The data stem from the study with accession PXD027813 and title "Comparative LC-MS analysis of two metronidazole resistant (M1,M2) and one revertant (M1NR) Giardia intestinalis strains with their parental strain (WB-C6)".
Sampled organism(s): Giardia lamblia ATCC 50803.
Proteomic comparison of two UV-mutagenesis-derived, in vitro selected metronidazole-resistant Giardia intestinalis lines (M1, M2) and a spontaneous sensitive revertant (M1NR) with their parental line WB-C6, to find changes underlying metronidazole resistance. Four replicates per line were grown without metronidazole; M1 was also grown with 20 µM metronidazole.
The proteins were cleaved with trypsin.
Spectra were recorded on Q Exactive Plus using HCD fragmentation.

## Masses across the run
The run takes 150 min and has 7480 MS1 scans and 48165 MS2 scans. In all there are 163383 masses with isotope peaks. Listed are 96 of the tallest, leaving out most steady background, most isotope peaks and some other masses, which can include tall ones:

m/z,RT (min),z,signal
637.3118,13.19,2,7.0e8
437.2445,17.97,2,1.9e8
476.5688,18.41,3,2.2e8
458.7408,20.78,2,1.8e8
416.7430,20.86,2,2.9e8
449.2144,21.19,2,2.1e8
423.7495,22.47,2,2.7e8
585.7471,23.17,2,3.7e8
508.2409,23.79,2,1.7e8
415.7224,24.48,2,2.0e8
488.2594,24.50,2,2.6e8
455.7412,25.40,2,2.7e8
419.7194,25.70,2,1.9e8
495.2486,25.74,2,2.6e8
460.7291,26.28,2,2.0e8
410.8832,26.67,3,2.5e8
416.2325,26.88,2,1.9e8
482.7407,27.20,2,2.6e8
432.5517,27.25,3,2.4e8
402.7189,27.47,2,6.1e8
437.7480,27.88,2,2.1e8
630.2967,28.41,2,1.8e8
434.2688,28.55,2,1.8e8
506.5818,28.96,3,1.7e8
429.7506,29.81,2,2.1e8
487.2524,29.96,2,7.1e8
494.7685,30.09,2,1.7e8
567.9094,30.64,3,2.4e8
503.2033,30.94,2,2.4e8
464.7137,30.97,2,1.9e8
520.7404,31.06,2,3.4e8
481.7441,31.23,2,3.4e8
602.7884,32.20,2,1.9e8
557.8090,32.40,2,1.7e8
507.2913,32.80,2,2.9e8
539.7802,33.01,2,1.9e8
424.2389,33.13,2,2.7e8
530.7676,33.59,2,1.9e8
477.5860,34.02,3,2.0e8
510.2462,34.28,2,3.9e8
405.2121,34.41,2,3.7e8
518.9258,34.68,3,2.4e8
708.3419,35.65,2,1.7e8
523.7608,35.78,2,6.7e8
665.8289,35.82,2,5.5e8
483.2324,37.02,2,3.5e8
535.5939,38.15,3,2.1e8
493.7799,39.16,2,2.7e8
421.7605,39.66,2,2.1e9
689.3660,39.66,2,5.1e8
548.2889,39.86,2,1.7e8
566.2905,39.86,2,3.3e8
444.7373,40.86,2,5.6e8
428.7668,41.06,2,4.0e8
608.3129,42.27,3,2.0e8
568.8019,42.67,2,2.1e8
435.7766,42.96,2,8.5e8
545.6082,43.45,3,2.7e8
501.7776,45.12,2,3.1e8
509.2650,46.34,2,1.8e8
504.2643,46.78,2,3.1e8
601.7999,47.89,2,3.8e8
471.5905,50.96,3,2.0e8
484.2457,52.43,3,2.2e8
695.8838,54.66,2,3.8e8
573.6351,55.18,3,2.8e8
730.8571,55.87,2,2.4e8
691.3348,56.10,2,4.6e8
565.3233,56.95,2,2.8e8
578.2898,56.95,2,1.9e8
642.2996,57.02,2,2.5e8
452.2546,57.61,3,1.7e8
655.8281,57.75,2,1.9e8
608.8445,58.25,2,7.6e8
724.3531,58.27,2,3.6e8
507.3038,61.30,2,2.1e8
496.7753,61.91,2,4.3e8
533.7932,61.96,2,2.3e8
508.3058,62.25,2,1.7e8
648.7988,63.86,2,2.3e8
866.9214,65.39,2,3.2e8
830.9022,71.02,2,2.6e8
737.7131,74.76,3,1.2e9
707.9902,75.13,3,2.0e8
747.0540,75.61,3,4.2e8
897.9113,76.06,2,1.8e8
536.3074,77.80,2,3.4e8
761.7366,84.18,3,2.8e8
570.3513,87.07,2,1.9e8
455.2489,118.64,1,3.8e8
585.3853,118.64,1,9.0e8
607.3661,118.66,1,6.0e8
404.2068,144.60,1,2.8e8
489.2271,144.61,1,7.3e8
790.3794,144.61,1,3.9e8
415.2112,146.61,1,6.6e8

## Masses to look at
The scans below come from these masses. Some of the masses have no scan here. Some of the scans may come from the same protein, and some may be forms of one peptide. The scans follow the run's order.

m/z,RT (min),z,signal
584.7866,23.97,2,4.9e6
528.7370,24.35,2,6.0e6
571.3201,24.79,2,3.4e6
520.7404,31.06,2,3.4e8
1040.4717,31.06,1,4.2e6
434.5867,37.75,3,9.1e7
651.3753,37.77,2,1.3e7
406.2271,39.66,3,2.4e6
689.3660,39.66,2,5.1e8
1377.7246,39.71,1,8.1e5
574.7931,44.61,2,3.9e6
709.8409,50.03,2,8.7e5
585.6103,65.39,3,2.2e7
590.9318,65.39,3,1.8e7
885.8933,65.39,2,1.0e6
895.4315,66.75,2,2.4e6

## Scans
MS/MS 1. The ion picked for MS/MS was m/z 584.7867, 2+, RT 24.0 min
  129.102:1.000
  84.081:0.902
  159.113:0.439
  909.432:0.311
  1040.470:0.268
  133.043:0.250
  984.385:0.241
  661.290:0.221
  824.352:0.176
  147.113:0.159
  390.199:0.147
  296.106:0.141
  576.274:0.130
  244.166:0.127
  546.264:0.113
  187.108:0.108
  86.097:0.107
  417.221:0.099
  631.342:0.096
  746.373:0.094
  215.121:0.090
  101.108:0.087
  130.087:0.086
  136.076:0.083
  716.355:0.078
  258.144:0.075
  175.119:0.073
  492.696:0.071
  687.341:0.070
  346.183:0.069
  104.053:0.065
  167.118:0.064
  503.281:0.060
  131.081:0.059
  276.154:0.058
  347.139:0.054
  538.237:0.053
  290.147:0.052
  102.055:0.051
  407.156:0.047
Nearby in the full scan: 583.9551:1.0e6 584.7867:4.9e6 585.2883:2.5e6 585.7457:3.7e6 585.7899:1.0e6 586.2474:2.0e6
Identified fragments:
84.081  imm(K-17)
86.097  imm(L/I)
101.108  a1
102.055  imm(E)
104.053  imm(M)
129.102  y1-18
130.087  y1-17
136.076  imm(Y)
147.113  y1
258.144  y2-18
276.154  y2
390.199  y3
407.156  internal-YDQ
503.281  y4
538.237  b4
576.274  precursor-17^2
631.342  y5
746.373  y6
909.432  y7
1040.470  y8
Putative peptide: KMYDQLNEK, probability 99%
Protein: Giardin subunit beta (P15518)
Probably co-isolated: SVC(+57.02)YDEAGNR, 2+, precursor 585.75. Ions: y1 175.119, b2 187.108, y3 346.183, b3 347.139, y4 417.221, y5 546.264, y6 661.290, y7 824.352, y8 984.385

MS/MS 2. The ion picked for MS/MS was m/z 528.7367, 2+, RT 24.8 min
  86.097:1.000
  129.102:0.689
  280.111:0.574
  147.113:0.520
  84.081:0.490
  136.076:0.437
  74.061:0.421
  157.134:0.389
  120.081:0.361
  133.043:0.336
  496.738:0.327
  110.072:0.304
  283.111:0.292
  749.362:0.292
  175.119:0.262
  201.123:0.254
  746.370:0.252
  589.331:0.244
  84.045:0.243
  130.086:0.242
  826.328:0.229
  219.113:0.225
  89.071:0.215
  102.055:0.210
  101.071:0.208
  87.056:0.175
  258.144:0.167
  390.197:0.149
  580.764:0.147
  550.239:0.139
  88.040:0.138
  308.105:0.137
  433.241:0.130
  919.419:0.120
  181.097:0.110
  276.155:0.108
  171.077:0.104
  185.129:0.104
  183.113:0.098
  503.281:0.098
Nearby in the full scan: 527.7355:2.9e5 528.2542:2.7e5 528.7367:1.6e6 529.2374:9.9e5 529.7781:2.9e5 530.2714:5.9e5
Compared with scan 1, the neutral mass is about 112.10 Da lighter. Recurring here: that scan's y1, y2, y3, y4 and y6.
Identified fragments:
84.045  imm(E-18)
84.081  imm(K-17)
86.097  imm(L/I)
87.056  imm(N)
88.040  imm(D)
101.071  imm(Q)
102.055  imm(E)
129.102  y1-18
130.086  y1-17
136.076  imm(Y)
147.113  y1
258.144  y2-18
276.155  y2
283.111  a2
390.197  y3
496.738  precursor-64^2
503.281  y4
746.370  y6
Putative peptide: M(+15.99)YDQLNEK, probability 99%
Protein: Giardin subunit beta (P15518)

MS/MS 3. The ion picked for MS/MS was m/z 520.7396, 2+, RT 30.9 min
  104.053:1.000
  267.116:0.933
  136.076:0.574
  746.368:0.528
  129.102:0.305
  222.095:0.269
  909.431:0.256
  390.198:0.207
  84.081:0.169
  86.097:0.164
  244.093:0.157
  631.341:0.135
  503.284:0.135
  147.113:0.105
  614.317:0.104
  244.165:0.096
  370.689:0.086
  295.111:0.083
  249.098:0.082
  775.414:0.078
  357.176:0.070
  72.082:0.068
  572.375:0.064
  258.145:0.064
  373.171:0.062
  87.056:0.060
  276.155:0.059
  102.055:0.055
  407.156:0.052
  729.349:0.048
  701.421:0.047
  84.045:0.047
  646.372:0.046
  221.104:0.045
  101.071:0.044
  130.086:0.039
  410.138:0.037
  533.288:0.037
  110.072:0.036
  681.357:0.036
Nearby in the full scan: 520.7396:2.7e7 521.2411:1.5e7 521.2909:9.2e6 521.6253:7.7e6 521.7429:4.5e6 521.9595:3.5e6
Compared with scan 2, this peptide measures about 15.99 Da lighter. Recurring here: that scan's y1, y2, y3, y4 and y6.
Identified fragments:
84.045  imm(E-18)
84.081  imm(K-17)
86.097  imm(L/I)
87.056  imm(N)
101.071  imm(Q)
102.055  imm(E)
104.053  imm(M)
129.102  y1-18
130.086  y1-17
136.076  imm(Y)
147.113  y1
244.093  internal-DQ
258.145  y2-18
267.116  a2
276.155  y2
295.111  b2
357.176  internal-DQL
373.171  y3-17
390.198  y3
407.156  internal-YDQ
410.138  b3
503.284  y4
614.317  y5-17
631.341  y5
746.368  y6
909.431  y7
Putative peptide: MYDQLNEK, probability 99%
Protein: Giardin subunit beta (P15518)

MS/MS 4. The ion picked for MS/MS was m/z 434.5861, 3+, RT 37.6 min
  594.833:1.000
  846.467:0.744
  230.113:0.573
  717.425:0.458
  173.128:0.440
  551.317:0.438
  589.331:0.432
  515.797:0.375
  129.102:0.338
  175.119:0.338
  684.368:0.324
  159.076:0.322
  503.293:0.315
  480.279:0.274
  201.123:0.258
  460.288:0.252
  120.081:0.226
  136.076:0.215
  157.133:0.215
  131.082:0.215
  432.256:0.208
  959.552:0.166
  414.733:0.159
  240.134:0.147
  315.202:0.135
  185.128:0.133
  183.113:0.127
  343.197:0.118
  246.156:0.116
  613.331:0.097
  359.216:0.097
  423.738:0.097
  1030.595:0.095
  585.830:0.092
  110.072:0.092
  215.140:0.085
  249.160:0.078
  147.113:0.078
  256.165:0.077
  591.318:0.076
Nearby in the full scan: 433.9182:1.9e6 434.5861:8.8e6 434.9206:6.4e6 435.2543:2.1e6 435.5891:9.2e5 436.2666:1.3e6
Identified fragments:
131.082  internal-SA-28
157.133  internal-AI-28
159.076  internal-SA
173.128  a2
175.119  y1
183.113  b2-18
185.128  internal-AI
201.123  b2
215.140  internal-TI
230.113  internal-SAA
246.156  y2
256.165  internal-AAI
315.202  a4
343.197  b4
359.216  y6^2
414.733  y7-18^2
423.738  y7^2
460.288  y4
480.279  y8^2
515.797  y9^2
551.317  y10^2
585.830  y11-18^2
589.331  y5
594.833  y11^2
717.425  y6
846.467  y7
959.552  y8
1030.595  y9
Putative peptide: ISAAIEKETIAR, probability 99%
Protein: Giardin subunit beta (P15518)

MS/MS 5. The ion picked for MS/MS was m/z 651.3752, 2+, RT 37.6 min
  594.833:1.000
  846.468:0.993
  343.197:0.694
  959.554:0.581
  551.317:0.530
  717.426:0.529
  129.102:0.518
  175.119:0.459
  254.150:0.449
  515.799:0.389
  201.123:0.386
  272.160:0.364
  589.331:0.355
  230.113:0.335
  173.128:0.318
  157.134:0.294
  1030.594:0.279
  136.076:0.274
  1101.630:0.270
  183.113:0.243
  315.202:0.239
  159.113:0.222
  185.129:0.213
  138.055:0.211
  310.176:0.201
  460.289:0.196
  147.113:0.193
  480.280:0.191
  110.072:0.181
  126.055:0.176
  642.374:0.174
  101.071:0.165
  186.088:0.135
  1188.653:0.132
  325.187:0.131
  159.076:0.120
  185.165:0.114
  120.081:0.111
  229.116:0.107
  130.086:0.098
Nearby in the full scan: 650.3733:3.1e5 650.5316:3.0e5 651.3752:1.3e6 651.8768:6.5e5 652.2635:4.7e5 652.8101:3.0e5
The same neutral mass as scan 4, at another charge and at about the same time. The peaks in common include that scan's y6, y7, y8, y8^2, y9, y9^2, y10^2 and y11^2.
Identified fragments:
157.134  internal-AI-28
159.076  internal-SA
173.128  a2
175.119  y1
183.113  b2-18
185.129  internal-AI
201.123  b2
230.113  internal-SAA
254.150  b3-18
272.160  b3
315.202  a4
325.187  b4-18
343.197  b4
460.289  y4
480.280  y8^2
515.799  y9^2
551.317  y10^2
589.331  y5
594.833  y11^2
642.374  precursor-18^2
717.426  y6
846.468  y7
959.554  y8
1030.594  y9
1101.630  y10
1188.653  y11
Putative peptide: ISAAIEKETIAR, probability 99%
Protein: Giardin subunit beta (P15518)

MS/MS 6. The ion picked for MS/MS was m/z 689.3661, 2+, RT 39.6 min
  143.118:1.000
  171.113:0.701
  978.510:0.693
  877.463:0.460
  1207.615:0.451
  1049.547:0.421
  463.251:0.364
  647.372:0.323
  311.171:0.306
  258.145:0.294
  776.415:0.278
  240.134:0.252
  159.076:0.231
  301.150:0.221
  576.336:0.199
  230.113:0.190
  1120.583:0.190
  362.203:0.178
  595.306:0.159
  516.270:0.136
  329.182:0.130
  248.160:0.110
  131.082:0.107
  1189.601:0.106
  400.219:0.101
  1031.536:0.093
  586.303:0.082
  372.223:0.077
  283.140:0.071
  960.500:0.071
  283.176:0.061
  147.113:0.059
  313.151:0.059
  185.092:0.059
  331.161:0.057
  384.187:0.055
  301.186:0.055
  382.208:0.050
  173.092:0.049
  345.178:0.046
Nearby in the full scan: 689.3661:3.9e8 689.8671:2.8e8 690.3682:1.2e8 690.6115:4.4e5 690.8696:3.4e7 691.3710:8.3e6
Identified fragments:
131.082  internal-SA-28
143.118  a2
147.113  y1
159.076  internal-SA
171.113  b2
173.092  internal-AT
230.113  internal-SAA
240.134  b3-18
248.160  y2
258.145  b3
301.186  a4
311.171  b4-18
329.182  b4
331.161  internal-SAAT
345.178  y3-17
362.203  y3
372.223  a5
382.208  b5-18
400.219  b5
463.251  y4
516.270  y10-18^2
576.336  y5
595.306  y12-18^2
647.372  y6
776.415  y7
877.463  y8
960.500  y9-18
978.510  y9
1031.536  y10-18
1049.547  y10
1120.583  y11
1189.601  y12-18
1207.615  y12
Putative peptide: AVSAATTEALTNTK, probability 99%
Protein: Giardin subunit beta (P15518)

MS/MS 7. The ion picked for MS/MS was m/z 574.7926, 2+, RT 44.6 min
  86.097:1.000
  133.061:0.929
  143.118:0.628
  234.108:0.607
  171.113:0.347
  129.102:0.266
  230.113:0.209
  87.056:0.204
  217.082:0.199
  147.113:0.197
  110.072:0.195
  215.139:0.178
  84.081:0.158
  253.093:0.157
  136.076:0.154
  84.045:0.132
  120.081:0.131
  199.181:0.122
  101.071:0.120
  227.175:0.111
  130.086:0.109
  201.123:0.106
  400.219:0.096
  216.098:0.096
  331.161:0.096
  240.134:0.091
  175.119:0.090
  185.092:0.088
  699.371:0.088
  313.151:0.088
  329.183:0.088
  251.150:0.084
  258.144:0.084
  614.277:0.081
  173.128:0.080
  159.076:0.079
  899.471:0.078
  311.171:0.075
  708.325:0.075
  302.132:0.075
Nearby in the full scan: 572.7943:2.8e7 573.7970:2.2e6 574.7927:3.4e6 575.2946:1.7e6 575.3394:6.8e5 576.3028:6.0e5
Compared with scan 6, the neutral mass is about 229.15 Da lighter. The peaks in common include scan 6's b2, b3, b4 and b5. Moved by the same mass: scan 6's y3 to 133.061 (y1 here), y4 to 234.108 (y2 here).
Identified fragments:
84.045  imm(E-18)
86.097  imm(L/I)
87.056  imm(N)
133.061  y1
143.118  a2
159.076  internal-SA
171.113  b2
215.139  internal-LT
216.098  y2-18
217.082  y2-17
230.113  internal-SAA
234.108  y2
240.134  b3-18
258.144  b3
302.132  internal-TEA
311.171  b4-18
329.183  b4
331.161  internal-SAAT
400.219  b5
Putative peptide: AVSAATTEALTN, probability 99%
Protein: Giardin subunit beta (P15518)

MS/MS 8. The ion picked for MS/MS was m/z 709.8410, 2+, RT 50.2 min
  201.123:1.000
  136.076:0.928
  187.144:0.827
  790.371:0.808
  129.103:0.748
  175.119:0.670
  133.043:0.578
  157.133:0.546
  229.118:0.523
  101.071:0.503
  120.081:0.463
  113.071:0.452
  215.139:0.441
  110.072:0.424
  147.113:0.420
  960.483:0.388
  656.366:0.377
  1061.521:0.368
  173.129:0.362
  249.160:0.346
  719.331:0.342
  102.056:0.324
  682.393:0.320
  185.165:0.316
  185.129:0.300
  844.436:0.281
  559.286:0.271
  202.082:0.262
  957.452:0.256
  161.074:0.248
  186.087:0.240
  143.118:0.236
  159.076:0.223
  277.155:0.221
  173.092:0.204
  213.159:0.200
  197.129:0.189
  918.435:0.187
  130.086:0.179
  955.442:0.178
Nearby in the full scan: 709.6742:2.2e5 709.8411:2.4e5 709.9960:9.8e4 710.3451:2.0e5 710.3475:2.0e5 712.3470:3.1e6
Identified fragments:
102.056  imm(E)
175.119  y1
201.123  a2
229.118  b2
719.331  y6
790.371  y7
960.483  y9
1061.521  y10
Putative peptide: DLETGIATENAER, probability 50%; or DLETGLATENAER, probability 50%
Mass alone cannot separate the I and L versions.
Protein: Giardin subunit beta (P15518)

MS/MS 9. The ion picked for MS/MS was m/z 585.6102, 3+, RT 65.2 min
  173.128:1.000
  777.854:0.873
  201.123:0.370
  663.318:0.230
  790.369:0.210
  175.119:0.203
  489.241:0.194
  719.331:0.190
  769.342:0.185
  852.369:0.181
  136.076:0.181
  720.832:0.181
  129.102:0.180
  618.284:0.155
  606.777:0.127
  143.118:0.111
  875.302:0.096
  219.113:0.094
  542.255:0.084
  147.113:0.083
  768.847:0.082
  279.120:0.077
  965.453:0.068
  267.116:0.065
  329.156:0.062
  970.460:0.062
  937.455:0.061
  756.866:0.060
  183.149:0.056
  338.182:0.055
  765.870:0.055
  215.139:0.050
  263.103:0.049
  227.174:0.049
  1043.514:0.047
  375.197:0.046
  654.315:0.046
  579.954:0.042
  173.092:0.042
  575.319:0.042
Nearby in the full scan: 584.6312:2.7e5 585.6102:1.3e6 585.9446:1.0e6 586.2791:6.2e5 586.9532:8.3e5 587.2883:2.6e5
Identified fragments:
173.092  internal-AT
173.128  a2
175.119  y1
201.123  b2
375.197  y3
489.241  y4
606.777  y11^2
618.284  y5
654.315  y12-18^2
663.318  y12^2
719.331  y6
720.832  y13^2
768.847  y14-18^2
769.342  y14-17^2
777.854  y14^2
790.369  y7
852.369  b8
937.455  a9
965.453  b9
1043.514  y10-18
Putative peptide: SLNDLETGIATENAER, carrying a sodium ion in place of a proton (+21.982 Da) at an undetermined site, probability 45%; or SLNDLETGLATENAER + a sodium ion in place of a proton (+21.982 Da) (site open), probability 45%
Mass alone cannot separate the I and L versions.
Protein: Giardin subunit beta (P15518)

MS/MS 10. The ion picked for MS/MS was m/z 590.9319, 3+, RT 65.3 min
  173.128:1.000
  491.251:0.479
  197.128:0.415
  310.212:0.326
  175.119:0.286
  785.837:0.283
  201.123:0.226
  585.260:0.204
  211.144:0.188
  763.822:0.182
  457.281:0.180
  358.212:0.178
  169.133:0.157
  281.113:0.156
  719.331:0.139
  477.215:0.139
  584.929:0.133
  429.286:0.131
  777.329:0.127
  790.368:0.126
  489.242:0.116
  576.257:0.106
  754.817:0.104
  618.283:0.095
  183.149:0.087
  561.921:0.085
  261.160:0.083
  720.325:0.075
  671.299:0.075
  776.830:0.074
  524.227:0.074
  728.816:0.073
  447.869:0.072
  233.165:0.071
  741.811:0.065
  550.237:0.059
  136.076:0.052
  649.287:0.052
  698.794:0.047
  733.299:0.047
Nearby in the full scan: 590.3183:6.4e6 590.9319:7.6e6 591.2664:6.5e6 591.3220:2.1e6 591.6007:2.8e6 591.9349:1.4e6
Identified fragments:
173.128  a2
175.119  y1
201.123  b2
489.242  y4
524.227  y14^3
561.921  y15^3
584.929  precursor-18^3
585.260  precursor-17^3
618.283  y5
671.299  y12^2
719.331  y6
728.816  y13^2
776.830  y14-18^2
777.329  y14-17^2
785.837  y14^2
790.368  y7
Putative peptide: SLNDLETGIATENAER plus a calcium ion in place of two protons (+37.947 Da), site not determined, probability 45%; or SLNDLETGLATENAER, carrying a calcium ion in place of two protons (+37.947 Da) at an undetermined site, probability 45%
Mass alone cannot separate the I and L versions.
Protein: Giardin subunit beta (P15518)

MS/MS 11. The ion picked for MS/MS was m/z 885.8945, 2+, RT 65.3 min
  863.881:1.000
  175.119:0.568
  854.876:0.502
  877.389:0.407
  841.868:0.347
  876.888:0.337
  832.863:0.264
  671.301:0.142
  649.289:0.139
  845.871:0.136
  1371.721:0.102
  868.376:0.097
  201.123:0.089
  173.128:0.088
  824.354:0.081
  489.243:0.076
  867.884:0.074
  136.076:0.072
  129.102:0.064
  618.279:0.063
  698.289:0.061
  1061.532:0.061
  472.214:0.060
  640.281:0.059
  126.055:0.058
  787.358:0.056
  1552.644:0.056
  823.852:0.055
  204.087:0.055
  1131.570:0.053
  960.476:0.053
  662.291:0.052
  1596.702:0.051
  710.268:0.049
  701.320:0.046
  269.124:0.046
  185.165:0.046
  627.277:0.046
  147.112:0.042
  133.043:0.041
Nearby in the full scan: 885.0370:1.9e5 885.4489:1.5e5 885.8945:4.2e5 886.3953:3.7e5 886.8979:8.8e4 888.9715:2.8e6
Identified fragments:
173.128  a2
175.119  y1
201.123  b2
472.214  y4-17
489.243  y4
618.279  y5
701.320  y6-18
710.268  b6
876.888  precursor-18^2
877.389  precursor-17^2
960.476  y9
1061.532  y10
1552.644  y14-18
Putative peptide: SLNDLETGIATENAER with a calcium ion in place of two protons (+37.947 Da) (unlocalised), probability 20%; or SLNDLETGLATENAER and a calcium ion in place of two protons (+37.947 Da), position not fixed by the fragments, probability 20%
Mass alone cannot separate the I and L versions.
Protein: Giardin subunit beta (P15518), if the peptide is right

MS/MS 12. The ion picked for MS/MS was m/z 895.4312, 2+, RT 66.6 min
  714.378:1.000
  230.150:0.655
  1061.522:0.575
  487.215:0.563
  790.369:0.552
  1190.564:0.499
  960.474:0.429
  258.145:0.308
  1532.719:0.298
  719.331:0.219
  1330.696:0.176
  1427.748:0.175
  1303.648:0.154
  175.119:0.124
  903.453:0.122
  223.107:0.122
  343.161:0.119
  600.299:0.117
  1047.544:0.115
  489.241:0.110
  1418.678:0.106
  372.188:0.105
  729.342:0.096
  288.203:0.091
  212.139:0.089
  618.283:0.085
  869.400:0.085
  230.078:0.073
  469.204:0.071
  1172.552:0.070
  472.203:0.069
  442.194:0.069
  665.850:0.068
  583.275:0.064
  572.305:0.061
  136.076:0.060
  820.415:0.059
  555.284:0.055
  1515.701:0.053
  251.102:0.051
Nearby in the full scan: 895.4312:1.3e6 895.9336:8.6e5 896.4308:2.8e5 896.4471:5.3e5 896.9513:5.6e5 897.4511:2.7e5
Identified fragments:
175.119  y1
230.078  internal-ND
230.150  a2
258.145  b2
343.161  internal-LND
372.188  b3
469.204  b4-18
472.203  internal-NDLE
487.215  b4
489.241  y4
572.305  a5
583.275  b5-17
600.299  b5
618.283  y5
719.331  y6
729.342  b6
790.369  y7
869.400  b8-18
903.453  y8
960.474  y9
1061.522  y10
1172.552  y11-18
1190.564  y11
1303.648  y12
1418.678  y13
1515.701  y14-17
1532.719  y14
Putative peptide: (+57.02)-SLNDLETGIATENAER, probability 30%; or (+57.02)-SLNDLETGLATENAER, probability 30%
Mass alone cannot separate the I and L versions.
Protein: Giardin subunit beta (P15518), if the peptide is right

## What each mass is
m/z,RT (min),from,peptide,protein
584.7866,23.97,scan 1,KMYDQLNEK,Giardin subunit beta (P15518)
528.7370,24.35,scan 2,M(+15.99)YDQLNEK,Giardin subunit beta (P15518)
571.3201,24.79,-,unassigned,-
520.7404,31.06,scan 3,MYDQLNEK,Giardin subunit beta (P15518)
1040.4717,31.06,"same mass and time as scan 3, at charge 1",MYDQLNEK,Giardin subunit beta (P15518)
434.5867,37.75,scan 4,ISAAIEKETIAR,Giardin subunit beta (P15518)
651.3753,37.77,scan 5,ISAAIEKETIAR,Giardin subunit beta (P15518)
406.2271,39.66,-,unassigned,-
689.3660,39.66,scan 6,AVSAATTEALTNTK,Giardin subunit beta (P15518)
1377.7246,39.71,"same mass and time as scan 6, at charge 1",AVSAATTEALTNTK,Giardin subunit beta (P15518)
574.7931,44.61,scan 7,AVSAATTEALTN,Giardin subunit beta (P15518)
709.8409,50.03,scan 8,DLETGIATENAER (I or L uncertain),Giardin subunit beta (P15518)
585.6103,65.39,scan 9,SLNDLETGIATENAER with a sodium ion in place of a proton (+21.982 Da); the site is not settled (I or L uncertain),Giardin subunit beta (P15518)
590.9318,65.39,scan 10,SLNDLETGIATENAER + a calcium ion in place of two protons (+37.947 Da) (site open) (I or L uncertain),Giardin subunit beta (P15518)
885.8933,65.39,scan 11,"SLNDLETGIATENAER plus a calcium ion in place of two protons (+37.947 Da), site not determined (only a guess)","Giardin subunit beta (P15518), if the peptide is right"
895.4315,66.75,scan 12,(+57.02)-SLNDLETGIATENAER (only a guess),"Giardin subunit beta (P15518), if the peptide is right"

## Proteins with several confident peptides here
- Scans 1, 2, 3, 4, 5, 6, 7, 8, 9 and 10: 7 peptides of Giardin subunit beta (P15518). These scans cover residues 153-168, 170-178, 186-197 and 200-213 of its 273 residues. Scans 11 and 12 may belong here too.